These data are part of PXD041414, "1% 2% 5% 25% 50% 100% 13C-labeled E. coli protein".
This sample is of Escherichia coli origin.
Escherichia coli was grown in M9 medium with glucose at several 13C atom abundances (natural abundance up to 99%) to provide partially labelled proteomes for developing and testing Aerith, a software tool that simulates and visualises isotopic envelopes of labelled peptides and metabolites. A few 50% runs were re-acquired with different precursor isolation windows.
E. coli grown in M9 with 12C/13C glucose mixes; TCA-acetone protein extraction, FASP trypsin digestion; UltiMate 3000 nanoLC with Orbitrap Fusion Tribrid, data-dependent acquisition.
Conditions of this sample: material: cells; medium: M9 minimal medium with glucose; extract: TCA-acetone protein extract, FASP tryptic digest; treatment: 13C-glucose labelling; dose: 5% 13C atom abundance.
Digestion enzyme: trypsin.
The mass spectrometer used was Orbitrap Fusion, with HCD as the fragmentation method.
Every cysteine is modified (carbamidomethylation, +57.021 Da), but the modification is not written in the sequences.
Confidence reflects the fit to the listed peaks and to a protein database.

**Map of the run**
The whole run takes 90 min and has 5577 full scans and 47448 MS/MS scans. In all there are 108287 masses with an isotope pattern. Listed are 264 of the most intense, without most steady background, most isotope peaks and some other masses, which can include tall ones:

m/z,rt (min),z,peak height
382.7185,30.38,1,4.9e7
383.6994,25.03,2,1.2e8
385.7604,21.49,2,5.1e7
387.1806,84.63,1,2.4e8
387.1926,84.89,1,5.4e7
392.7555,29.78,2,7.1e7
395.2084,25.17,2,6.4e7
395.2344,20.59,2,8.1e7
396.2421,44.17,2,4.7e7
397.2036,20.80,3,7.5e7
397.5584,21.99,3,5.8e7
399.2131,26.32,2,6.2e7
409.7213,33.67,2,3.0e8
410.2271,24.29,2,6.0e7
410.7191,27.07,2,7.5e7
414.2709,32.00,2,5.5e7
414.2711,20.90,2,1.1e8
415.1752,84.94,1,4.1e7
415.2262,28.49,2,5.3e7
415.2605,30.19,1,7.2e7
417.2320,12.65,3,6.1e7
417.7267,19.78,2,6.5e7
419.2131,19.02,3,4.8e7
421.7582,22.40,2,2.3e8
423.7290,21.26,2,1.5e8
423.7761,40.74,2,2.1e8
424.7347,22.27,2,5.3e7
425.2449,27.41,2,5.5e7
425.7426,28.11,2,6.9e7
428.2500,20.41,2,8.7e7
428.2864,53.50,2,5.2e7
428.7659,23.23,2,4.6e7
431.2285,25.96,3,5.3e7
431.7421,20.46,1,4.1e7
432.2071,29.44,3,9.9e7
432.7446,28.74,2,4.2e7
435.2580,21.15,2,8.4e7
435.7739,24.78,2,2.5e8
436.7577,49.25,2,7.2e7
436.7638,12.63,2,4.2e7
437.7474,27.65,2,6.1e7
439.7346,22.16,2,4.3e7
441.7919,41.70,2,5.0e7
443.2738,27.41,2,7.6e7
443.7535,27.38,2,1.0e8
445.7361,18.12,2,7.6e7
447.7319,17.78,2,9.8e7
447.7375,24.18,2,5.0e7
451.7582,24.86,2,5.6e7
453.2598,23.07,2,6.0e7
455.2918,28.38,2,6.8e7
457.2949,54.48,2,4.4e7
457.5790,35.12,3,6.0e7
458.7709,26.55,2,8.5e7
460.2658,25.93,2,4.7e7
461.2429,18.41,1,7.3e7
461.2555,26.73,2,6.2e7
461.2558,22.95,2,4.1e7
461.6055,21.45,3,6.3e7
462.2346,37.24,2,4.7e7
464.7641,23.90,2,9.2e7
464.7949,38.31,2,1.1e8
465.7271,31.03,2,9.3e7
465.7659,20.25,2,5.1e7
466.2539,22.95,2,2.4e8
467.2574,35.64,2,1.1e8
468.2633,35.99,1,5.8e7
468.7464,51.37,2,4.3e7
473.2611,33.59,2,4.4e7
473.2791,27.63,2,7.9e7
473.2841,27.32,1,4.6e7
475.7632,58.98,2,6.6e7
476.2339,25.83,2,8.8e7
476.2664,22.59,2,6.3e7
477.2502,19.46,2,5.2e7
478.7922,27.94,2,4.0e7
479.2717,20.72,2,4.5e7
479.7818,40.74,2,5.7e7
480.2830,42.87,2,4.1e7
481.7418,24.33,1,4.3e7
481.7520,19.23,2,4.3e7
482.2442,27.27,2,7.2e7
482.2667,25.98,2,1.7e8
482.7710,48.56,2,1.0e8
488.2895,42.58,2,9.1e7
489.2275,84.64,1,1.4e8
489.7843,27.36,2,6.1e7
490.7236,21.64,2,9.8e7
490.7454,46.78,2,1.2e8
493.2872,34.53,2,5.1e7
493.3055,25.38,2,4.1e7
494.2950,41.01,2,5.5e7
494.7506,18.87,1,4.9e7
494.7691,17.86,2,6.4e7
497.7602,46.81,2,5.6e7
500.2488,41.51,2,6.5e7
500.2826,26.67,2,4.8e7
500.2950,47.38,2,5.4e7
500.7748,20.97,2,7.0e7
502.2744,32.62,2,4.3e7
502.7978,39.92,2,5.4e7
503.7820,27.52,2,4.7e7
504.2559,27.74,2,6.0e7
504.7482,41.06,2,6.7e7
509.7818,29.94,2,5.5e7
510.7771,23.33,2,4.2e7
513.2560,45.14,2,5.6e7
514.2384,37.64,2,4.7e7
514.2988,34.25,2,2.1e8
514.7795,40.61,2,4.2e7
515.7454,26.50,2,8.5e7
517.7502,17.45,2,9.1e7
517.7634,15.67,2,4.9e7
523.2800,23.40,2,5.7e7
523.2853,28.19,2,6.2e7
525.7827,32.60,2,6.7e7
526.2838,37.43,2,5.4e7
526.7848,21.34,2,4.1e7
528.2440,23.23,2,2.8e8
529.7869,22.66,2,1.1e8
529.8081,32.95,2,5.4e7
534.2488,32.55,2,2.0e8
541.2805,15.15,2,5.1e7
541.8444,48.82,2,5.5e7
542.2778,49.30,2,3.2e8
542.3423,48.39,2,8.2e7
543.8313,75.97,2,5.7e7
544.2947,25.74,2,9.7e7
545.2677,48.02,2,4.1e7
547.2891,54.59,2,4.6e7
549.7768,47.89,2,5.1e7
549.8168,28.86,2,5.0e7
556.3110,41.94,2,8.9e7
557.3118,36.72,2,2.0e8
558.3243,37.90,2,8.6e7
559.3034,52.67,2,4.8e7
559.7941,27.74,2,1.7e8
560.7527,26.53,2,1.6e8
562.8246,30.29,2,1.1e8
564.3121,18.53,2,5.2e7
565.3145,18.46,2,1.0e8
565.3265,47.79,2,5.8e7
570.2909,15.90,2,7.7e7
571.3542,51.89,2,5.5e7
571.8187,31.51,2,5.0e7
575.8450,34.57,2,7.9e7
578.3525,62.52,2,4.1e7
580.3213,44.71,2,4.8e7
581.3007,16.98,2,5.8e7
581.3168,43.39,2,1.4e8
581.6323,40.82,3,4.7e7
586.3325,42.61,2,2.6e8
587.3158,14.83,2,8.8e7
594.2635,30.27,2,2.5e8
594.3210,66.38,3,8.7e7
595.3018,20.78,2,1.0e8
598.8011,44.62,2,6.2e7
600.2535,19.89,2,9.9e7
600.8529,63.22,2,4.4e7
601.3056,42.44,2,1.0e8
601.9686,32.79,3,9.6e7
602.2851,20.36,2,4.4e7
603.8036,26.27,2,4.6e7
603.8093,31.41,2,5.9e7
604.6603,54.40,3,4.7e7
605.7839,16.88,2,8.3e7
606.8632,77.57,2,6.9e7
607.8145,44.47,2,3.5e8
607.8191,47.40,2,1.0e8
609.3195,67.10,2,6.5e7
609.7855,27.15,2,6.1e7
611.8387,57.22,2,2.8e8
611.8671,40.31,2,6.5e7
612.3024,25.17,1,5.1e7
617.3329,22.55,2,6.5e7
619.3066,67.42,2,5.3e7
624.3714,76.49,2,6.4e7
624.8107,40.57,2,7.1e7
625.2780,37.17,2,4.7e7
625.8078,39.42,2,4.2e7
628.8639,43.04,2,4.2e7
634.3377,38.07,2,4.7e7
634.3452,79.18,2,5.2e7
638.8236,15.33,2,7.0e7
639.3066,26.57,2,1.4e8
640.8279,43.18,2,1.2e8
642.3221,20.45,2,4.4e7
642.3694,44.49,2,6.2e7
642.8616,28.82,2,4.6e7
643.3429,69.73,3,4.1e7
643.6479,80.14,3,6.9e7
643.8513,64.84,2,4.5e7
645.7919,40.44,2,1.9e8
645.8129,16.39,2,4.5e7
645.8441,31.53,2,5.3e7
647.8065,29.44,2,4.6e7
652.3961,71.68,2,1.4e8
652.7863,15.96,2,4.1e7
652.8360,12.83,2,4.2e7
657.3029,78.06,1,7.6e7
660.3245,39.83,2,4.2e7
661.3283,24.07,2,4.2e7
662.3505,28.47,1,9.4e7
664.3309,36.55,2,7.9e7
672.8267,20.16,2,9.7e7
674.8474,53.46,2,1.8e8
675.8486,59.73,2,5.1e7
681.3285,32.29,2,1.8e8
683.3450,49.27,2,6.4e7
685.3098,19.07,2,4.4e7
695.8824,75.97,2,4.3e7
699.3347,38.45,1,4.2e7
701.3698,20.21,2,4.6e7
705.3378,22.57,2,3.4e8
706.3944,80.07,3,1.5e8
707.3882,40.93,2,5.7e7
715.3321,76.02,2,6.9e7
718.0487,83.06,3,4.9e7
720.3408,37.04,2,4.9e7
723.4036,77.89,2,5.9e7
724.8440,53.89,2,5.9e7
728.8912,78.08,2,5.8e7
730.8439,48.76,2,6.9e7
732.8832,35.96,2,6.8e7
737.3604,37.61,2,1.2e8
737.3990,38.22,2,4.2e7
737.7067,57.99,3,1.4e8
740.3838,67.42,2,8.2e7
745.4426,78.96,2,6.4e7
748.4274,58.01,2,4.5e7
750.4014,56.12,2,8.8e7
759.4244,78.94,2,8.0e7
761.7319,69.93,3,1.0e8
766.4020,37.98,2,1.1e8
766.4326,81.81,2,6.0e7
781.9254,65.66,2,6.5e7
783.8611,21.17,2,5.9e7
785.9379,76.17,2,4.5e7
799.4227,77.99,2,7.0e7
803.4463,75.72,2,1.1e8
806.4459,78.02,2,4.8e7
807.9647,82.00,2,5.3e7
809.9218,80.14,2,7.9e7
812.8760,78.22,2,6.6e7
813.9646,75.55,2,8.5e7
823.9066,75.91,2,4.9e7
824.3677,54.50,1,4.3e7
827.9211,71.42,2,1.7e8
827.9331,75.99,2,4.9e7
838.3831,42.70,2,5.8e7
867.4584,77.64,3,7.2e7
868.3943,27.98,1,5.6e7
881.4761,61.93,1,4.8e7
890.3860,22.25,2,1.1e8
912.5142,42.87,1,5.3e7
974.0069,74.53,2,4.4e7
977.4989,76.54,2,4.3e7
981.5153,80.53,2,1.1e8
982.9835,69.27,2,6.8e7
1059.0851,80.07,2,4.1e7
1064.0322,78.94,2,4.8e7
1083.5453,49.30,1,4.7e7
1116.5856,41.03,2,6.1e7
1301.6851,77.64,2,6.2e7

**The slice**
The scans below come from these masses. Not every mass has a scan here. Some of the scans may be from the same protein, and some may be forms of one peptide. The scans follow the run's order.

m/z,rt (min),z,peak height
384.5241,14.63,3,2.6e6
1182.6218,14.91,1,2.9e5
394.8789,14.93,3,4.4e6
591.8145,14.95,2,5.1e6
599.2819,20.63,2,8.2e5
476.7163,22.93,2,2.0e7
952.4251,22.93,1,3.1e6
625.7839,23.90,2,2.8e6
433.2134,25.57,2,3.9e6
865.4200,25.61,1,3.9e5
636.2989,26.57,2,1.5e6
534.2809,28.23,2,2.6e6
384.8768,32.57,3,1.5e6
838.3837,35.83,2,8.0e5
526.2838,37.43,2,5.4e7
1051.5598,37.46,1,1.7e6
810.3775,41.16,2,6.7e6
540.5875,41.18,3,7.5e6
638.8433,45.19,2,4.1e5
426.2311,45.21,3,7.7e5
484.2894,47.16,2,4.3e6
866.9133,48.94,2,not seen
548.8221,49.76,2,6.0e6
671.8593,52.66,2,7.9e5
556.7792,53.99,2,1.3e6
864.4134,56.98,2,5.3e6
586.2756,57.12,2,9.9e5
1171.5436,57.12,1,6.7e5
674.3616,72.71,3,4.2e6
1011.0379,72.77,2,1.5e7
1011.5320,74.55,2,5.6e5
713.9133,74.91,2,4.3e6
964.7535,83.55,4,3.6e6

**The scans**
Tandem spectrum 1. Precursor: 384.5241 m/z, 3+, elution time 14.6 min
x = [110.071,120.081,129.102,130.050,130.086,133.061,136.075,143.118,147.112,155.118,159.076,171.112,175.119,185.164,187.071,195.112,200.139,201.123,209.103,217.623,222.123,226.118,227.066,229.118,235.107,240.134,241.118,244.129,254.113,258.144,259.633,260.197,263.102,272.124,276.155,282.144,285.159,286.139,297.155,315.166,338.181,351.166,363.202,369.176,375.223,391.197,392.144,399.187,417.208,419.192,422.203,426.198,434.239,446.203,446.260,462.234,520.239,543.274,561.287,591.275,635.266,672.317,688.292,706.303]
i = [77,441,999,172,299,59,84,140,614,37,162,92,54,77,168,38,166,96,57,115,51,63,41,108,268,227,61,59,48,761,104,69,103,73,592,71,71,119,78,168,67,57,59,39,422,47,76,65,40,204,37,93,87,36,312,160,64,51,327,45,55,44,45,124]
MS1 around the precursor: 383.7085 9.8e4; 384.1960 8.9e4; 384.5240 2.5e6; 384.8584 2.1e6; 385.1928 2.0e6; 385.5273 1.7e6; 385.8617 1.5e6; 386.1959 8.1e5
Possible identities:
1) AKDFEDAVEK, 0.99
Protein: Bifunctional aldehyde-alcohol dehydrogenase AdhE (adhE, P0A9Q8)
Peaks accounted for: 120.08 imm. F, 129.10 y1-18, 130.09 y1-17, 143.12 internal AV-28, 147.11 y1, 159.08 internal DA-28, 171.11 internal AV, 187.07 internal DA, 200.14 b2, 201.12 internal VE-28, 229.12 internal VE, 235.11 internal DF-28, 244.13 internal KD, 258.14 y2-18, 263.10 internal DF, 276.16 y2, 286.14 internal DAV, 297.16 b3-18, 315.17 b3, 375.22 y3, 391.20 internal KDF, 392.14 internal DFE, 434.24 a4, 446.26 y4, 462.23 b4, 520.24 internal KDFE, 543.27 y5-18, 561.29 y5, 591.28 b5, 672.32 y6-18, 688.29 b6-18, 706.30 b6

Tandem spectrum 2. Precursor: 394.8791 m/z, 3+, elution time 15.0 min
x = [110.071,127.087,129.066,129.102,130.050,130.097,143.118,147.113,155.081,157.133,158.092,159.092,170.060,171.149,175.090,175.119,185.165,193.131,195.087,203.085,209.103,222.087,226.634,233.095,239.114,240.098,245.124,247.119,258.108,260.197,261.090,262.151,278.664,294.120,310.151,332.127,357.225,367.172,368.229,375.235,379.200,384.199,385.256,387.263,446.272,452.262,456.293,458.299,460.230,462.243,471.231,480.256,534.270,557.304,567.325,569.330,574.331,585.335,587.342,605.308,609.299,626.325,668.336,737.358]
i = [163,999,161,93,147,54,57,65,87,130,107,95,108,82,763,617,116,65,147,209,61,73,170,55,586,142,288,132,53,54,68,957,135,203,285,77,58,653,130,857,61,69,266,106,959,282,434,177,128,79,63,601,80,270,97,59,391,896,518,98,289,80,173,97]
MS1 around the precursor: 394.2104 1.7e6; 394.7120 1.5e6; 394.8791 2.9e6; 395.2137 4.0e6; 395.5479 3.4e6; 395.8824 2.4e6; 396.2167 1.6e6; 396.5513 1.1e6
Possible identities:
1) THAGIEQAISR, 0.99
Protein: Isocitrate lyase (aceA, P0A9G6)
Peaks accounted for: 110.07 imm. H, 129.07 internal AG, 158.09 y1-17, 175.12 y1, 209.10 internal HA, 239.11 b2, 240.10 internal EQ-18, 245.12 y2-17, 258.11 internal EQ, 262.15 y2, 278.66 y5-18^2, 310.15 b3, 357.23 y3-18, 367.17 b4, 375.24 y3, 446.27 y4, 452.26 a5, 462.24 b5-18, 480.26 b5, 557.30 y5-17, 574.33 y5, 609.30 b6, 737.36 b7
Probably co-isolated: AMEAPLR, charge 2, m/z 394.21; its peaks: 203.09 b2, 332.13 b3, 385.26 y3, 456.29 y4, 585.34 y5

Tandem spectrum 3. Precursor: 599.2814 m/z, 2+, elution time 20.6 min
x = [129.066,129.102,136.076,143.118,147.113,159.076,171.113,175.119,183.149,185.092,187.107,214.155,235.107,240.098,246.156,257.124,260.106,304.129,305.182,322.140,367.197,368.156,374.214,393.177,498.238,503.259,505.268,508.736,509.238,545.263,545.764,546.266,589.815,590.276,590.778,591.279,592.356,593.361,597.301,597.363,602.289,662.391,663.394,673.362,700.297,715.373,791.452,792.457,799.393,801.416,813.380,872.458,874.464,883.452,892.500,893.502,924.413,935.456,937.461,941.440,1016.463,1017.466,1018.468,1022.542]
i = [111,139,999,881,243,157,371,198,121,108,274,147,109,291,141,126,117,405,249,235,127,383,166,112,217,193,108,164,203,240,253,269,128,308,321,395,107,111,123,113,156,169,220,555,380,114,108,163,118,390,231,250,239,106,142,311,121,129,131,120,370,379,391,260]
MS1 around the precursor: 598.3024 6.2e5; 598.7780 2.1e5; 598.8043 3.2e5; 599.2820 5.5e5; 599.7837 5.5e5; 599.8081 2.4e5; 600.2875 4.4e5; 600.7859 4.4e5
Possible identities:
1) QQQLSDMGYK, 0.99
Protein: Isocitrate lyase (aceA, P0A9G6)
Peaks accounted for: 129.10 y1-18, 136.08 imm. Y, 147.11 y1, 240.10 b2-17, 257.12 b2, 367.20 y3, 368.16 b3-17, 498.24 y4, 590.28 parent-18^2, 590.78 parent-18^2 M+1, 591.28 parent-18^2 M+2, 700.30 y6, 813.38 y7, 924.41 y8-17, 941.44 y8

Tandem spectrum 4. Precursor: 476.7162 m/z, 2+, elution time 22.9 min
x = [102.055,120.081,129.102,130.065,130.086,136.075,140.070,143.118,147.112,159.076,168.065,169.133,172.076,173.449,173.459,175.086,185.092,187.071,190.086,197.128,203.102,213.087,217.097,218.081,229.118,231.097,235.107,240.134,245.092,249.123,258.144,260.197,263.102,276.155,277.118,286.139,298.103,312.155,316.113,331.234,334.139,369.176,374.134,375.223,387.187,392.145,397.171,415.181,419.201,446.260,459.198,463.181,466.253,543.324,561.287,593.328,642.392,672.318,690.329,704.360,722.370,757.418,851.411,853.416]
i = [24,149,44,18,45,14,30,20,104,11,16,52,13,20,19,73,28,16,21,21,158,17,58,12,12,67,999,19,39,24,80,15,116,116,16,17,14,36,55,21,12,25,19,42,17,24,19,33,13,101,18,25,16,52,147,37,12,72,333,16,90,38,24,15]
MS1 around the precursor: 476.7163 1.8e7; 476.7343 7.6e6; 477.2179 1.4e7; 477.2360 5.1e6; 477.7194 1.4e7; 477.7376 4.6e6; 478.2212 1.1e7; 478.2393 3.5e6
Against scan 1, the neutral mass is about 199.13 Da lighter. Shared peaks include scan 1's y1, y2, y3, y4 and y5. Moved by the same mass: scan 1's b4 to 263.10 (b2 here), b5 to 392.15 (b3 here).
Possible identities:
1) DFEDAVEK, 0.99
Protein: Bifunctional aldehyde-alcohol dehydrogenase AdhE (adhE, P0A9Q8)
Peaks accounted for: 102.06 imm. E, 120.08 imm. F, 129.10 y1-18, 130.09 y1-17, 147.11 y1, 159.08 internal DA-28, 187.07 internal DA, 229.12 internal VE, 235.11 a2, 245.09 b2-18, 249.12 internal FE-28, 258.14 y2-18, 263.10 b2, 276.16 y2, 277.12 internal FE, 286.14 internal DAV, 298.10 internal EDA-18, 316.11 internal EDA, 374.13 b3-18, 375.22 y3, 392.15 b3, 415.18 internal EDAV, 419.20 y7^2, 446.26 y4, 463.18 internal FEDA, 561.29 y5, 672.32 y6-18, 690.33 y6

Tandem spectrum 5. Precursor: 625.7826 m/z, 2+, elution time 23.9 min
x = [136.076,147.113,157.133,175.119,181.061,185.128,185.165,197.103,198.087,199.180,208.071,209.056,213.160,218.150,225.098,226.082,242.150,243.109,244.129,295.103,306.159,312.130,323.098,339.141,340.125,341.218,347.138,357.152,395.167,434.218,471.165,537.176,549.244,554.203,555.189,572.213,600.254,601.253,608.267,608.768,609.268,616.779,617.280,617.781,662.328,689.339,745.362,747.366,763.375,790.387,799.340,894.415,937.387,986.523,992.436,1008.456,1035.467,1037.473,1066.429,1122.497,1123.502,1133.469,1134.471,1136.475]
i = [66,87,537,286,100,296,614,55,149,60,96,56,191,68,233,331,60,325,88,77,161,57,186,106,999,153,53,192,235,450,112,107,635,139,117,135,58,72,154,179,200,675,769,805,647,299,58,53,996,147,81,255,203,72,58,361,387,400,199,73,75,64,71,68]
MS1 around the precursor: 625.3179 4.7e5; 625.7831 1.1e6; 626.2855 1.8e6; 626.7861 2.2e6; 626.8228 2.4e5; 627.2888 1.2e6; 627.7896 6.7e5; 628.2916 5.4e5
Possible identities:
1) QNNMTLDQMR, 0.99
Protein: Chaperone SurA (surA, P0ABZ8)
Peaks accounted for: 175.12 y1, 225.10 b2-18, 226.08 b2-17, 243.11 b2, 306.16 y2, 339.14 b3-18, 340.13 b3-17, 347.14 internal NMT, 357.15 b3, 434.22 y3, 471.17 b4-17, 549.24 y4, 572.21 b5-17, 616.78 parent-18^2, 617.28 parent-18^2 M+1, 617.78 parent-18^2 M+2, 662.33 y5, 745.36 y6-18, 763.38 y6, 799.34 b7-18, 894.42 y7, 1008.46 y8, 1122.50 y9, 1123.50 y9 M+1

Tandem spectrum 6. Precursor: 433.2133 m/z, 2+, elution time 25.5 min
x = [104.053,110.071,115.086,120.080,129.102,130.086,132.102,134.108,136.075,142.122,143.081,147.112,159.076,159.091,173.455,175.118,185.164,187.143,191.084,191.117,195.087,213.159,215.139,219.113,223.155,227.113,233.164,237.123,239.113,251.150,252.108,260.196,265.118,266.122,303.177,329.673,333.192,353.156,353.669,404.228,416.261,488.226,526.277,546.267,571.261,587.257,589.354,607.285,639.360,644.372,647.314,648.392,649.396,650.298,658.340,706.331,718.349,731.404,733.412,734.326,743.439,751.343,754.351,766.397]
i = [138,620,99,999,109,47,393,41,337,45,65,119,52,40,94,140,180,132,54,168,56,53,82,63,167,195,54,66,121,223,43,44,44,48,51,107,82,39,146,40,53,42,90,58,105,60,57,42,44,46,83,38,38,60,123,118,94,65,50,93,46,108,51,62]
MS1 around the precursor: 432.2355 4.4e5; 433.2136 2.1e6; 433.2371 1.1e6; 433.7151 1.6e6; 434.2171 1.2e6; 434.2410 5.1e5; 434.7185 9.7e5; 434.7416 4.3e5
Possible identities:
1) FATHGGYL, 0.98
Protein: Bifunctional aldehyde-alcohol dehydrogenase AdhE (adhE, P0A9Q8)
Peaks accounted for: 110.07 imm. H, 120.08 imm. F, 132.10 y1, 136.08 imm. Y, 191.12 a2, 195.09 internal HG, 219.11 b2, 239.11 internal TH, 252.11 internal HGG, 353.16 internal THGG, 546.27 y5, 571.26 b6, 647.31 y6, 706.33 a7, 718.35 y7, 734.33 b7

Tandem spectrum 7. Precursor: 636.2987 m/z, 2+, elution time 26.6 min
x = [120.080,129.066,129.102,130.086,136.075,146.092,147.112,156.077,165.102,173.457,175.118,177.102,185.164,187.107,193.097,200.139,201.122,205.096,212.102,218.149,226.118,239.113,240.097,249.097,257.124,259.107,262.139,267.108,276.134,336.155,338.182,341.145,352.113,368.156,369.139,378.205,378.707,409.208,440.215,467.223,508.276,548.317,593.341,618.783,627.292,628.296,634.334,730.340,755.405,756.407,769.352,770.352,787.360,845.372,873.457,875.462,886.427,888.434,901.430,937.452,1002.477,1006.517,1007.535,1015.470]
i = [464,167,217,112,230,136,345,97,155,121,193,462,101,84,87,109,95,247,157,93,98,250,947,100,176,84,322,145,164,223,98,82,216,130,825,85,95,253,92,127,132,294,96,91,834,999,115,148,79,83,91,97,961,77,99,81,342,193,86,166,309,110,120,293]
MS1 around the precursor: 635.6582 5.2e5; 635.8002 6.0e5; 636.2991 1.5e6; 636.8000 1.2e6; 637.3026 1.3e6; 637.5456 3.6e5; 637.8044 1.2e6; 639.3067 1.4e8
Possible identities:
1) QQEVGTGYFDK, 0.99
Protein: Isocitrate lyase (aceA, P0A9G6)
Peaks accounted for: 120.08 imm. F, 129.10 y1-18, 130.09 y1-17, 136.08 imm. Y, 147.11 y1, 239.11 b2-18, 240.10 b2-17, 257.12 b2, 262.14 y2, 368.16 b3-18, 369.14 b3-17, 409.21 y3, 467.22 b4-18, 627.29 parent-18^2, 730.34 y6, 769.35 y7-18, 787.36 y7, 845.37 b8-18, 886.43 y8, 1015.47 y9

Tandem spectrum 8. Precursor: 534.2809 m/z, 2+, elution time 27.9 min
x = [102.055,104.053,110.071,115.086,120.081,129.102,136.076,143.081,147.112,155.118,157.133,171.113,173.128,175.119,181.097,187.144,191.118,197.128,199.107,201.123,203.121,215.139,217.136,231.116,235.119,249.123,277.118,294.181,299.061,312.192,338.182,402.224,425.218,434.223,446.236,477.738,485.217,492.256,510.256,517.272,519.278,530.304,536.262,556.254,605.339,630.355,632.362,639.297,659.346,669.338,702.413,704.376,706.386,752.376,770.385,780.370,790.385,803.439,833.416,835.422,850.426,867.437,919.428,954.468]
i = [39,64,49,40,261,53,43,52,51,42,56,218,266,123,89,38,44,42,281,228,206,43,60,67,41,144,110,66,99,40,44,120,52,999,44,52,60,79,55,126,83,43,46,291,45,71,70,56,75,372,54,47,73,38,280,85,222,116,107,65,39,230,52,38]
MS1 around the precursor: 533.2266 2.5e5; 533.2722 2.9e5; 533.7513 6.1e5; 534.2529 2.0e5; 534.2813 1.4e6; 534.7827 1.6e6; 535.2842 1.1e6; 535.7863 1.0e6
Possible identities:
1) LSPTLAM(ox)YR, 0.99
Protein: Bifunctional aldehyde-alcohol dehydrogenase AdhE (adhE, P0A9Q8)
Peaks accounted for: 104.05 imm. M, 136.08 imm. Y, 171.11 internal PT-28, 173.13 a2, 175.12 y1, 181.10 internal PT-18, 187.14 internal TL-28, 197.13 internal TL-18, 199.11 internal PT, 201.12 b2, 215.14 internal TL, 294.18 internal PTL-18, 312.19 internal PTL, 338.18 y2, 402.22 y7-64^2, 425.22 y7-18^2, 434.22 y7^2, 477.74 y8^2, 485.22 y3, 492.26 y4-64, 556.25 y4, 605.34 y5-64, 669.34 y5, 706.39 y6-64, 752.38 y6-18, 770.39 y6, 803.44 y7-64, 867.44 y7, 954.47 y8
Probably co-isolated: FEMEQNLR, charge 2, m/z 533.75; its peaks: 277.12 b2, 530.30 y4, 659.35 y5, 790.39 y6, 919.43 y7

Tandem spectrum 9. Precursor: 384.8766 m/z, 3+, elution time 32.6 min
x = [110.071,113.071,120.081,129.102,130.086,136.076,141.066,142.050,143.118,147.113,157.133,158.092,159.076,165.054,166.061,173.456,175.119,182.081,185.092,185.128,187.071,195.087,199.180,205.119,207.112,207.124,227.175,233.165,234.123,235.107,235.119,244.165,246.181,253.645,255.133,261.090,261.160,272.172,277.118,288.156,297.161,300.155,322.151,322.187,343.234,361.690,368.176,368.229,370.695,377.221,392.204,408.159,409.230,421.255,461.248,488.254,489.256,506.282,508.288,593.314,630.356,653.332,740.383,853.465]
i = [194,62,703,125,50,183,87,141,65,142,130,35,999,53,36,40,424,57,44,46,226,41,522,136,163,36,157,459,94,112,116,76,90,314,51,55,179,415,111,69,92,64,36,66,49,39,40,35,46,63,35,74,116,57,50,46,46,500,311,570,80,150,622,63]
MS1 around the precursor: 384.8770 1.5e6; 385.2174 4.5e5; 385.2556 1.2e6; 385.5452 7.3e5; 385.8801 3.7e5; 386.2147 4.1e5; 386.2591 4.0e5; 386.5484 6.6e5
Possible identities:
1) N(deam)AIIFSPHPR, 0.98
Protein: Bifunctional aldehyde-alcohol dehydrogenase AdhE (adhE, P0A9Q8)
Peaks accounted for: 110.07 imm. H, 120.08 imm. F, 157.13 internal AI-28, 158.09 y1-17, 159.08 a2, 175.12 y1, 185.09 internal SP, 185.13 internal AI, 187.07 b2, 199.18 internal II-28, 205.12 y3^2, 207.11 internal FS-28, 207.12 internal PH-28, 227.18 internal II, 233.17 internal IF-28, 235.11 internal FS, 235.12 internal PH, 253.65 y4^2, 261.16 internal IF, 272.17 y2, 288.16 y5-18^2, 297.16 y5^2, 300.16 b3, 322.15 internal SPH, 361.69 y6-18^2, 370.70 y6^2, 392.20 y3-17, 409.23 y3, 489.26 y4-17, 506.28 y4, 593.31 y5, 740.38 y6, 853.47 y7

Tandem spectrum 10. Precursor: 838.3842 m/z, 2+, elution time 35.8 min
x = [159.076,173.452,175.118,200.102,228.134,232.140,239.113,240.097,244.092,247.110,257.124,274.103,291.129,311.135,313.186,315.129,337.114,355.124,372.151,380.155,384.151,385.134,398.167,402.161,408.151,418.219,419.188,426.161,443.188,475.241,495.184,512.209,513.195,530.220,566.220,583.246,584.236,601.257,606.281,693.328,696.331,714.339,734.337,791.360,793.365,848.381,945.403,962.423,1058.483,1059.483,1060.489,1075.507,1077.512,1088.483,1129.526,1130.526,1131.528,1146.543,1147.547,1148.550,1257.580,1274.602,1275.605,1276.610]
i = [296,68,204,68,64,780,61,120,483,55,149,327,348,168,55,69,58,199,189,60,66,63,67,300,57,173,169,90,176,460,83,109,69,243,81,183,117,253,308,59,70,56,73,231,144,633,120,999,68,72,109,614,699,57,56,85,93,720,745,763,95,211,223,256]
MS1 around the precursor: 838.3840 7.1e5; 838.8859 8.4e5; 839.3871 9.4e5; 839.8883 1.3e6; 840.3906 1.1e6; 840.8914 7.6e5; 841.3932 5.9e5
Possible identities:
1) SADQQALNGGQMGWGR, 0.99
Protein: Chaperone SurA (surA, P0ABZ8)
Peaks accounted for: 159.08 b2, 175.12 y1, 200.10 internal QA, 228.13 internal LN, 232.14 y2, 244.09 internal DQ, 257.12 internal QQ, 274.10 b3, 313.19 internal QAL, 315.13 internal ADQ, 372.15 internal DQQ, 384.15 b4-18, 385.13 b4-17, 402.16 b4, 418.22 y3, 443.19 internal ADQQ, 475.24 y4, 512.21 b5-18, 513.20 b5-17, 530.22 b5, 583.25 b6-18, 601.26 b6, 606.28 y5, 696.33 b7-18, 714.34 b7, 734.34 y6, 791.36 y7, 848.38 y8, 945.40 y9-17, 962.42 y9, 1058.48 y10-17, 1059.48 y10-17 M+1, 1075.51 y10, 1129.53 y11-17, 1146.54 y11, 1147.55 y11 M+1, 1148.55 y11 M+2, 1257.58 y12-17, 1274.60 y12, 1275.61 y12 M+1, 1276.61 y12 M+2

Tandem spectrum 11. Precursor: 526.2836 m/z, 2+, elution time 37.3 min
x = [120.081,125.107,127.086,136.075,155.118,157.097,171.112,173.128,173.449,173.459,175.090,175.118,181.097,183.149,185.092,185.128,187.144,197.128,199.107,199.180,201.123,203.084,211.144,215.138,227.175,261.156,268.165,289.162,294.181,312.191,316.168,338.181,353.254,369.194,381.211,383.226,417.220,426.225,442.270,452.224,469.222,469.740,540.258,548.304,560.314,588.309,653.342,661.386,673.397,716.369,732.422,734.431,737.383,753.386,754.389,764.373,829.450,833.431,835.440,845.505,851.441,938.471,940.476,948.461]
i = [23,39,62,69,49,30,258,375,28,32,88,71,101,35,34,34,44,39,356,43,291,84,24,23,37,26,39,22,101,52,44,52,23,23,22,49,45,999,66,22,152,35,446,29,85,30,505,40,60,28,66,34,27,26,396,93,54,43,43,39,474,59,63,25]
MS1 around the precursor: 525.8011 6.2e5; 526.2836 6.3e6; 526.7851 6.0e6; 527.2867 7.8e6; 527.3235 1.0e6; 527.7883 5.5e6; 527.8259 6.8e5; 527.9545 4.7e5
Relative to scan 8, the neutral mass is about 15.99 Da lighter. Shared peaks include that scan's b2, y1 and y2. Moved by the same mass: scan 8's y3 to 469.22, y4 to 540.26, y5 to 653.34, y6 to 754.39, y7 to 851.44.
Possible identities:
1) LSPTLAMYR, 0.99
Protein: Bifunctional aldehyde-alcohol dehydrogenase AdhE (adhE, P0A9Q8)
Peaks accounted for: 136.08 imm. Y, 157.10 internal SP-28, 171.11 internal PT-28, 173.13 a2, 175.09 internal AM-28, 175.12 y1, 181.10 internal PT-18, 185.09 internal SP, 185.13 internal LA, 187.14 internal TL-28, 197.13 internal TL-18, 199.11 internal PT, 201.12 b2, 203.08 internal AM, 215.14 internal TL, 294.18 internal PTL-18, 312.19 internal PTL, 316.17 internal LAM, 338.18 y2, 381.21 b4-18, 383.23 internal PTLA, 417.22 y7-18^2, 426.23 y7^2, 469.22 y3, 469.74 y8^2, 540.26 y4, 653.34 y5, 754.39 y6, 833.43 y7-18, 851.44 y7, 938.47 y8

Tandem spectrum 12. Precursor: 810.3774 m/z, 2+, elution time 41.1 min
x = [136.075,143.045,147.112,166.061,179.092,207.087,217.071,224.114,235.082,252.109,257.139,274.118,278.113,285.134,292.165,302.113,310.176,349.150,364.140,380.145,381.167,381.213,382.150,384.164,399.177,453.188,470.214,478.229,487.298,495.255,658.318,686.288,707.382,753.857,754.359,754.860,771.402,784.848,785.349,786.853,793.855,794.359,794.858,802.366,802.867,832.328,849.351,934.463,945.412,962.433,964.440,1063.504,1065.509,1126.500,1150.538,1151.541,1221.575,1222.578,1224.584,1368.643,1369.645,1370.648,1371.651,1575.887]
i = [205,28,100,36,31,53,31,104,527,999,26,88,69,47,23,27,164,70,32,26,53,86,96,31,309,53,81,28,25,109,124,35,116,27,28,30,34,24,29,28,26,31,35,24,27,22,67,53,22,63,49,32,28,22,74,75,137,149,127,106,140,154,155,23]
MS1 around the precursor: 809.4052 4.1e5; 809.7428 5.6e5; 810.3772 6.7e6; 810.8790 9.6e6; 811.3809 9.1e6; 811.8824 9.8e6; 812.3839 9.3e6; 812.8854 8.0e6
Possible identities:
1) NHFASEYIYNAYK, 0.99
Protein: Bifunctional aldehyde-alcohol dehydrogenase AdhE (adhE, P0A9Q8)
Peaks accounted for: 136.08 imm. Y, 147.11 y1, 224.11 a2, 235.08 b2-17, 252.11 b2, 257.14 internal HF-28, 278.11 internal YN, 285.13 internal HF, 292.17 y2-18, 310.18 y2, 349.15 internal YNA, 380.15 internal SEY, 381.17 b3-18, 381.21 y3, 382.15 b3-17, 399.18 b3, 453.19 b4-17, 470.21 b4, 478.23 y4-17, 495.26 y4, 658.32 y5, 686.29 b6, 771.40 y6, 832.33 b7-17, 849.35 b7, 934.46 y7, 945.41 b8-17, 962.43 b8, 1063.50 y8, 1150.54 y9, 1151.54 y9 M+1, 1221.58 y10, 1222.58 y10 M+1, 1368.64 y11, 1369.65 y11 M+1, 1370.65 y11 M+2, 1371.65 y11 M+3

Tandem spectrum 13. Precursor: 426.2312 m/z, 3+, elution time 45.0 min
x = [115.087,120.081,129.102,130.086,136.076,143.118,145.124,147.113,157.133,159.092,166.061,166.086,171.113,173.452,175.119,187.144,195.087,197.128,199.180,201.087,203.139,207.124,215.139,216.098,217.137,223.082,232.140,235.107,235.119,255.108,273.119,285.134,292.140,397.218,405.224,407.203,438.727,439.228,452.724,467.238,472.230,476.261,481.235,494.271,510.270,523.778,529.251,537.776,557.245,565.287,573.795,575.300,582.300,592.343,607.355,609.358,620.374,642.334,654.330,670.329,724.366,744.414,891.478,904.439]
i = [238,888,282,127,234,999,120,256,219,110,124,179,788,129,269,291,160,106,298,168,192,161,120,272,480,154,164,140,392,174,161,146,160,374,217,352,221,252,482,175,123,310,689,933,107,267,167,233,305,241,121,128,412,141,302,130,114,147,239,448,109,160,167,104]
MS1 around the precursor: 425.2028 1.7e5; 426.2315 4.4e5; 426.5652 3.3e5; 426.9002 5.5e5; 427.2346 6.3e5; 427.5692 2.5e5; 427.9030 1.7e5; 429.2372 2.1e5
Possible identities:
1) LGSQFHIPHGLA, 0.99
Protein: Bifunctional aldehyde-alcohol dehydrogenase AdhE (adhE, P0A9Q8)
Peaks accounted for: 120.08 imm. F, 143.12 a2, 171.11 b2, 203.14 y2, 255.11 internal GSQ-18, 273.12 internal GSQ, 292.14 internal PHG, 397.22 y4, 405.22 internal IPHG, 494.27 y5, 510.27 y9^2, 537.78 b10^2, 582.30 y11^2, 607.36 y6, 642.33 a6, 670.33 b6, 744.41 y7, 891.48 y8

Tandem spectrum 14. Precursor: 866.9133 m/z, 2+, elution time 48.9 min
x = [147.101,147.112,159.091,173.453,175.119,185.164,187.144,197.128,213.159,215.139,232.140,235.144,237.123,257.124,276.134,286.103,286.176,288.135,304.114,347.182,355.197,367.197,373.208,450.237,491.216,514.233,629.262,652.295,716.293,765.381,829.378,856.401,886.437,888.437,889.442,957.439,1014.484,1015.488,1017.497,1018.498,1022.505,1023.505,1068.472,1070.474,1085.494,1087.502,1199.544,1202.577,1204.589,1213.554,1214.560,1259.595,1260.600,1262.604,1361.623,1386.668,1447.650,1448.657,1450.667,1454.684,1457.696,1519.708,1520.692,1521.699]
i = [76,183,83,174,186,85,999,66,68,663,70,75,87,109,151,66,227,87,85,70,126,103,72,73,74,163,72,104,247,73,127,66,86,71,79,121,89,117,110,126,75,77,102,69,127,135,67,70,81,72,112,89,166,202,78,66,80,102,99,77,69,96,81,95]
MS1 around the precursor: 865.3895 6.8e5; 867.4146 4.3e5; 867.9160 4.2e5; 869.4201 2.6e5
Possible identities:
1) TIASFQQQLSDM(ox)GYK, 0.99
Protein: Isocitrate lyase (aceA, P0A9G6)
Peaks accounted for: 147.11 y1, 187.14 a2, 197.13 b2-18, 215.14 b2, 257.12 internal QQ, 276.13 internal FQ, 286.18 b3, 355.20 b4-18, 367.20 y3, 373.21 b4, 450.24 y4-64, 514.23 y4, 629.26 y5, 652.30 y6-64, 716.29 y6, 765.38 y7-64, 829.38 y7, 886.44 b8-18, 957.44 y8, 1068.47 y9-17, 1085.49 y9, 1202.58 b11-17, 1213.55 y10, 1447.65 y12, 1448.66 y12 M+1, 1454.68 y13-64

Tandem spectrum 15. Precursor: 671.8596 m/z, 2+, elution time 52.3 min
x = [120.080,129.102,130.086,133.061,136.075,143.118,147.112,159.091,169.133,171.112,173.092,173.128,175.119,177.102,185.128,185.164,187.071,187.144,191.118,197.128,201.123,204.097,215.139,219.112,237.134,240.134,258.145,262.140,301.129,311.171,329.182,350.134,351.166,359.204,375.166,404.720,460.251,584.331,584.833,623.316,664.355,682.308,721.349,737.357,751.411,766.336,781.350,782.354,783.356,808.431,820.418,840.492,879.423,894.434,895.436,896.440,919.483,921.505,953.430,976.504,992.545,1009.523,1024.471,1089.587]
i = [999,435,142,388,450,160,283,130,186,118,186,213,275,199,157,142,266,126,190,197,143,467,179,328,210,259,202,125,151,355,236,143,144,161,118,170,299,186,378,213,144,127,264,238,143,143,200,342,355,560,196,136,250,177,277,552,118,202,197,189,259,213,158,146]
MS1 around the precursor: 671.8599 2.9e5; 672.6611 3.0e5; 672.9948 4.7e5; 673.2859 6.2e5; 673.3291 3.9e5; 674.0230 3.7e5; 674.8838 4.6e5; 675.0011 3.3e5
Possible identities:
1) VHSAATIAGIAFAN, 0.99
Protein: Bifunctional aldehyde-alcohol dehydrogenase AdhE (adhE, P0A9Q8)
Peaks accounted for: 120.08 imm. F, 133.06 y1, 187.07 y2-17, 204.10 y2, 237.13 b2, 351.17 y3, 404.72 b9^2, 751.41 b8, 808.43 b9, 921.51 b10, 992.55 b11

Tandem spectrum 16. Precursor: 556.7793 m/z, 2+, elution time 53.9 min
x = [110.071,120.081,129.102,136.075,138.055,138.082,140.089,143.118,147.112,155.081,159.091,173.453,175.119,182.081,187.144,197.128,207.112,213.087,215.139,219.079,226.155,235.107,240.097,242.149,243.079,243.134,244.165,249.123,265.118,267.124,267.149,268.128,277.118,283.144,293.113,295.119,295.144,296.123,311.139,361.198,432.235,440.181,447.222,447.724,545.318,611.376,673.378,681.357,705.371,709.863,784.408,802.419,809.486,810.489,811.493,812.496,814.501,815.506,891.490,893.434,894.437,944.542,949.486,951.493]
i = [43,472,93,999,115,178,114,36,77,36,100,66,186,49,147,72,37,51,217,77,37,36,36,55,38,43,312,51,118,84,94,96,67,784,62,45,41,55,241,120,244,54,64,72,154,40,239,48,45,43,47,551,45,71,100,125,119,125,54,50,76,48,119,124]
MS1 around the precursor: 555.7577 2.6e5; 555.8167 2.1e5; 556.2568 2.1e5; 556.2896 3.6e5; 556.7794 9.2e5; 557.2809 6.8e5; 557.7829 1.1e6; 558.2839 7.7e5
Possible identities:
1) YFEQLAWR, 0.99
Protein: 5-oxoprolinase subunit C (pxpC, P75745)
Peaks accounted for: 120.08 imm. F, 136.08 imm. Y, 159.09 imm. W, 175.12 y1, 242.15 internal QL, 249.12 internal FE-28, 277.12 internal FE, 283.14 a2, 311.14 b2, 361.20 y2, 432.24 y3, 440.18 b3, 545.32 y4, 673.38 y5, 784.41 y6-18, 802.42 y6, 949.49 y7

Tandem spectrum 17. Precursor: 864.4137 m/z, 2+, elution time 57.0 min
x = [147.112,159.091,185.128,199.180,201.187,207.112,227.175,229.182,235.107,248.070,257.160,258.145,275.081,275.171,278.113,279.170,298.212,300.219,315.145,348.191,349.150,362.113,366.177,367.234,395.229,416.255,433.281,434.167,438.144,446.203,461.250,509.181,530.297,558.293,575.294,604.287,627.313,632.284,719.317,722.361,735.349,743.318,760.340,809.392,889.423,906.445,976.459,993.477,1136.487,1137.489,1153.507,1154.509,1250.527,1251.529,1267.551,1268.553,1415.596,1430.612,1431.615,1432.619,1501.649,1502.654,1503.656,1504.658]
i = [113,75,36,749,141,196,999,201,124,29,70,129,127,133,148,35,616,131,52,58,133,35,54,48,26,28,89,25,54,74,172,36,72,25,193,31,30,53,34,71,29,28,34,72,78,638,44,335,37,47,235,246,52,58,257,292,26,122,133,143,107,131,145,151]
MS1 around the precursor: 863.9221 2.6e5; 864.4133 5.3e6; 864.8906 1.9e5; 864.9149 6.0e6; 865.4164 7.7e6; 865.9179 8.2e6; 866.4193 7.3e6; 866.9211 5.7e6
Possible identities:
1) LLAYNCSPSFNWQK, 0.99
Protein: Isocitrate lyase (aceA, P0A9G6)
Peaks accounted for: 147.11 y1, 159.09 imm. W, 185.13 internal LA, 199.18 a2, 207.11 internal AY-28, 227.18 b2, 235.11 internal AY, 248.07 internal CS, 257.16 y2-18, 258.15 y2-17, 275.08 internal NC, 275.17 y2, 278.11 internal YN, 298.21 b3, 315.15 internal WQ, 348.19 internal LAY, 349.15 internal AYN, 362.11 internal NCS, 438.14 internal YNC, 446.20 internal PSFN, 461.25 y3, 509.18 internal AYNC, 558.29 b5-17, 575.29 y4, 632.28 internal PSFNW, 722.36 y5, 735.35 b6, 760.34 internal PSFNWQ, 809.39 y6, 889.42 y7-17, 906.45 y7, 976.46 y8-17, 993.48 y8, 1153.51 y9, 1154.51 y9 M+1, 1267.55 y10, 1268.55 y10 M+1, 1430.61 y11, 1431.62 y11 M+1, 1432.62 y11 M+2, 1501.65 y12, 1502.65 y12 M+1, 1503.66 y12 M+2, 1504.66 y12 M+3

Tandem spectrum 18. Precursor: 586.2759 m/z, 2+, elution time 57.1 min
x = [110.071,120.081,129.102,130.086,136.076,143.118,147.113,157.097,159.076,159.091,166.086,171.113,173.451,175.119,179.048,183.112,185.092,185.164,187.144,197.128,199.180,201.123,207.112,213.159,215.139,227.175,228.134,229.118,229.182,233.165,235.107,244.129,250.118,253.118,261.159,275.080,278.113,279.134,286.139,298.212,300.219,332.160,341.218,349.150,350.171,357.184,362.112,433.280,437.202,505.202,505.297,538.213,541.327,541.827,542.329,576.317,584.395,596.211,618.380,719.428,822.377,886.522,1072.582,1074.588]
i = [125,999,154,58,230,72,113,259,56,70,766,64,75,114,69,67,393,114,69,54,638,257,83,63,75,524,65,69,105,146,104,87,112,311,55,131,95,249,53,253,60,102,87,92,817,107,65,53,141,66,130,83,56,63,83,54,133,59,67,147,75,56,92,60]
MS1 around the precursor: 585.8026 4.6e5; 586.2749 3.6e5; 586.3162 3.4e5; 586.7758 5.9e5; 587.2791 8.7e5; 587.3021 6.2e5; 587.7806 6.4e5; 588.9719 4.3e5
Against scan 17, this peptide measures about 556.28 Da lighter. Shared peaks include scan 17's b2 and b3. Shifted by that mass: that scan's y5 to 166.09 (y1 here), y6 to 253.12 (y2 here), y7 to 350.17 (y3 here), y8 to 437.20 (y4 here).
Possible identities:
1) LLAYNCSPSF, 0.99
Protein: Isocitrate lyase (aceA, P0A9G6)
Peaks accounted for: 120.08 imm. F, 136.08 imm. Y, 157.10 internal SP-28, 166.09 y1, 185.09 internal SP, 199.18 a2, 227.18 b2, 235.11 y2-18, 250.12 internal YN-28, 253.12 y2, 275.08 internal NC, 278.11 internal YN, 298.21 b3, 332.16 y3-18, 349.15 internal AYN, 350.17 y3, 362.11 internal NCS, 437.20 y4, 822.38 b7

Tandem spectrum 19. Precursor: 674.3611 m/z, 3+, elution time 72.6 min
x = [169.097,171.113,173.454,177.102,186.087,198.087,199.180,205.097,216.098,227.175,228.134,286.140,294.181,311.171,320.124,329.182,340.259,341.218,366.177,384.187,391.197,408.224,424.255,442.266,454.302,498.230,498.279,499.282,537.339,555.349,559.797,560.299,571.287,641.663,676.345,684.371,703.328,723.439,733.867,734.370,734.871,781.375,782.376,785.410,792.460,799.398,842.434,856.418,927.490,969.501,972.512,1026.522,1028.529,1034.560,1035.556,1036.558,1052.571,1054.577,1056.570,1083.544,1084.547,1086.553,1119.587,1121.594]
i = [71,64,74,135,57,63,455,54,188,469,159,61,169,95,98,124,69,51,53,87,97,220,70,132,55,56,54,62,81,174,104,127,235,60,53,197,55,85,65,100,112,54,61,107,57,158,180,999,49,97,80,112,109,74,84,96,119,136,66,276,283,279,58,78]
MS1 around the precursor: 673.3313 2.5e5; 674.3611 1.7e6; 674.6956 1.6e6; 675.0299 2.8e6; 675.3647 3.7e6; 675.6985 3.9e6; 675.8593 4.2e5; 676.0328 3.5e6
Possible identities:
1) ILINTPASQGGIGDLYNFK, 0.99
Protein: Bifunctional aldehyde-alcohol dehydrogenase AdhE (adhE, P0A9Q8)
Peaks accounted for: 169.10 internal PA, 171.11 internal GI, 186.09 internal QG, 198.09 internal NT-18, 199.18 a2, 216.10 internal NT, 227.18 b2, 228.13 internal IN, 286.14 internal IGD, 294.18 y2, 311.17 internal INT-18, 329.18 internal INT, 340.26 b3, 341.22 internal LIN, 384.19 internal NTPA, 391.20 y3-17, 408.22 y3, 442.27 internal LINT, 454.30 b4, 498.23 internal PASQGG, 537.34 b5-18, 555.35 b5, 571.29 y4, 684.37 y5, 723.44 b7, 733.87 y14^2, 734.37 y14^2 M+1, 734.87 y14^2 M+2, 782.38 y6-17, 792.46 b8-18, 799.40 y6, 856.42 y7, 969.50 y8, 1026.52 y9, 1034.56 b11-18, 1035.56 b11-18 M+1, 1036.56 b11-18 M+2, 1052.57 b11, 1083.54 y10, 1084.55 y10 M+1

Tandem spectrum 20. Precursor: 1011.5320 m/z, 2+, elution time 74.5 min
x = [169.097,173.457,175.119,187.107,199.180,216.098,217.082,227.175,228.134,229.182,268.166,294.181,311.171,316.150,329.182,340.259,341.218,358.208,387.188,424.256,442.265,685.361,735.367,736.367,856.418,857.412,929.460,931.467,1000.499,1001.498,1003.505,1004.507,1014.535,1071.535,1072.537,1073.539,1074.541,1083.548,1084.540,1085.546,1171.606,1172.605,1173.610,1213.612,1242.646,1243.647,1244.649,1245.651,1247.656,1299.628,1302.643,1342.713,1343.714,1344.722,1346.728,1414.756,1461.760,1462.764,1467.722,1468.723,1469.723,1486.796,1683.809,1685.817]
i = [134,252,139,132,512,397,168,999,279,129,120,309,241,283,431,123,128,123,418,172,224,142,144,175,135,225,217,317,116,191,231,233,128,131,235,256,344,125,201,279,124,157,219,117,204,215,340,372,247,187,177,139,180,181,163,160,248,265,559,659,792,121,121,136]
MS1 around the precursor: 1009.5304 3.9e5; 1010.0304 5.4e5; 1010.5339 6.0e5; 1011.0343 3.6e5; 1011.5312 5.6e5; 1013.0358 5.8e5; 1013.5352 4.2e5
Compared with scan 19, the neutral mass is about 0.99 Da heavier. The peaks in common include scan 19's b2, b3 and y2. Shifted by that mass: scan 19's y5 to 685.36, y7 to 857.41, y10 to 1084.54.
Possible identities:
1) ILINTPASQGGIGDLYN(deam)FK, 0.75
Protein: Bifunctional aldehyde-alcohol dehydrogenase AdhE (adhE, P0A9Q8), if the peptide is right
Peaks accounted for: 199.18 a2, 227.18 b2, 228.13 internal GGI, 294.18 y2, 311.17 internal INT-18, 329.18 internal INT, 340.26 b3, 341.22 internal LIN, 442.27 internal LINT, 685.36 y5, 857.41 y7, 1084.54 y10, 1299.63 y12, 1467.72 y14, 1468.72 y14 M+1, 1469.72 y14 M+2

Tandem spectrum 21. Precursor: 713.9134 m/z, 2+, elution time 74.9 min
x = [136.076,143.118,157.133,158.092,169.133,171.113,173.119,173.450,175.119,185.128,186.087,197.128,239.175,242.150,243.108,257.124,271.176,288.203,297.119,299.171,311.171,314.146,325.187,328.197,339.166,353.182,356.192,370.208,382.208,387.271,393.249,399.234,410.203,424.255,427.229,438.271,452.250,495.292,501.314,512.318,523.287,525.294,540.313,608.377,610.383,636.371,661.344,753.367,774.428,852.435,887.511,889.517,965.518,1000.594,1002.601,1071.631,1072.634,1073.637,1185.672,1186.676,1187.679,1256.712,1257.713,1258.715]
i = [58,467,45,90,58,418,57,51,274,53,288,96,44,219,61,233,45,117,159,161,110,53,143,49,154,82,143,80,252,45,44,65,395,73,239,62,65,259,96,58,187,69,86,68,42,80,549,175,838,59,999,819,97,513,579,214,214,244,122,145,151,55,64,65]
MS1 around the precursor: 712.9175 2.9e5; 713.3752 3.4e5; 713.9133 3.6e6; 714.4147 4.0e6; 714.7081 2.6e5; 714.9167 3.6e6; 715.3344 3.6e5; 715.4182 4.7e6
Possible identities:
1) GLANALLICNVIR, 0.99
Protein: Bifunctional aldehyde-alcohol dehydrogenase AdhE (adhE, P0A9Q8)
Peaks accounted for: 143.12 a2, 157.13 internal LA-28, 158.09 y1-17, 171.11 b2, 175.12 y1, 185.13 internal LA, 186.09 internal AN, 242.15 b3, 257.12 internal ANA, 271.18 y2-17, 288.20 y2, 299.17 internal LAN, 328.20 a4, 339.17 b4-17, 356.19 b4, 370.21 internal LANA, 387.27 y3, 399.23 a5, 410.20 b5-17, 427.23 b5, 501.31 y4, 512.32 a6, 523.29 b6-17, 540.31 b6, 636.37 b7-17, 661.34 y5, 774.43 y6, 887.51 y7, 1000.59 y8, 1071.63 y9, 1072.63 y9 M+1, 1073.64 y9 M+2, 1185.67 y10, 1186.68 y10 M+1, 1187.68 y10 M+2, 1256.71 y11, 1257.71 y11 M+1, 1258.72 y11 M+2

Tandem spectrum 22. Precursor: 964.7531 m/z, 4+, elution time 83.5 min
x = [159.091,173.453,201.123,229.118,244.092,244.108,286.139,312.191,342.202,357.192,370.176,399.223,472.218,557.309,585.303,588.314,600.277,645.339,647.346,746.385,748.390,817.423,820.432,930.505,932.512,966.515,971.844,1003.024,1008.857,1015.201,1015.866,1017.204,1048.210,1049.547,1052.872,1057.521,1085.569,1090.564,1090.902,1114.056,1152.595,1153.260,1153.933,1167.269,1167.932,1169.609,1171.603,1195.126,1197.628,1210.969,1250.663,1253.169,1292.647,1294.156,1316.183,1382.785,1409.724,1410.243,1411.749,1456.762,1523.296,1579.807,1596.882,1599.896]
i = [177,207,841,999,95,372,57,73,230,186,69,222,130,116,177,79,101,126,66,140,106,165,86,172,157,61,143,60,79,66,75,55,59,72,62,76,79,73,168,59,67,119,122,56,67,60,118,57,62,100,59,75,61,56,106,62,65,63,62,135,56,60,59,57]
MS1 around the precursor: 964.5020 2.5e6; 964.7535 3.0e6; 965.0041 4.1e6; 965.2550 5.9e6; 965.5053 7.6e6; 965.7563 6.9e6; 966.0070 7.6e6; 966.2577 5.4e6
Possible identities: unassigned

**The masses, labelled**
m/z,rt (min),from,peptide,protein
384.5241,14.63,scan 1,AKDFEDAVEK,adhE
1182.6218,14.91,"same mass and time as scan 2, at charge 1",THAGIEQAISR,aceA
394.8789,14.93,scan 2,THAGIEQAISR,aceA
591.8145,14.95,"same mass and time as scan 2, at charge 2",THAGIEQAISR,aceA
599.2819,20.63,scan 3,QQQLSDMGYK,aceA
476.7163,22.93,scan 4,DFEDAVEK,adhE
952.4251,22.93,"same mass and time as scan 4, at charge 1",DFEDAVEK,adhE
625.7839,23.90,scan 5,QNNMTLDQMR,surA
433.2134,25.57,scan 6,FATHGGYL,adhE
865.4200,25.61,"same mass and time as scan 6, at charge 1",FATHGGYL,adhE
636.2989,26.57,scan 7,QQEVGTGYFDK,aceA
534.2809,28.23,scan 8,LSPTLAM(ox)YR,adhE
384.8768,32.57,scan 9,N(deam)AIIFSPHPR,adhE
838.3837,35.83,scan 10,SADQQALNGGQMGWGR,surA
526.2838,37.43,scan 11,LSPTLAMYR,adhE
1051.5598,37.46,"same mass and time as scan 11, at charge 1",LSPTLAMYR,adhE
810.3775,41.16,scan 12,NHFASEYIYNAYK,adhE
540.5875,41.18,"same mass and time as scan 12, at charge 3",NHFASEYIYNAYK,adhE
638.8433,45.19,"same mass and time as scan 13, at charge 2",LGSQFHIPHGLA,adhE
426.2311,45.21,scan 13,LGSQFHIPHGLA,adhE
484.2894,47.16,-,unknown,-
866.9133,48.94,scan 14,TIASFQQQLSDM(ox)GYK,aceA
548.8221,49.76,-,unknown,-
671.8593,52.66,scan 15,VHSAATIAGIAFAN,adhE
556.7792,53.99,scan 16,YFEQLAWR,pxpC
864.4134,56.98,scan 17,LLAYNCSPSFNWQK,aceA
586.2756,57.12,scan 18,LLAYNCSPSF,aceA
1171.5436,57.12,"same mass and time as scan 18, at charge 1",LLAYNCSPSF,aceA
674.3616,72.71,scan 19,ILINTPASQGGIGDLYNFK,adhE
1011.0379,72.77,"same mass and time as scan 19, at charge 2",ILINTPASQGGIGDLYNFK,adhE
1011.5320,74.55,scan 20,ILINTPASQGGIGDLYN(deam)FK (uncertain),"adhE, if the peptide is right"
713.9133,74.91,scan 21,GLANALLICNVIR,adhE
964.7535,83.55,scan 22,unknown,-

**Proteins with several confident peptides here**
- Scans 1, 4, 6, 8, 9, 11, 12, 13, 15, 19 and 21: 10 peptides of Bifunctional aldehyde-alcohol dehydrogenase AdhE (adhE, P0A9Q8). These scans cover residues 69-81, 132-141, 266-273, 337-355, 394-412, 703-716 and 729-750 of its 891 residues. Scan 20 may belong here too.
- Scans 2, 3, 7, 14, 17 and 18: 6 peptides of Isocitrate lyase (aceA, P0A9G6). These scans cover residues 265-275, 313-326, 332-346 and 400-410 of its 434 residues.
- Scans 5 and 10: 2 peptides of Chaperone SurA (surA, P0ABZ8). These scans cover residues 106-115 and 220-235 of its 428 residues.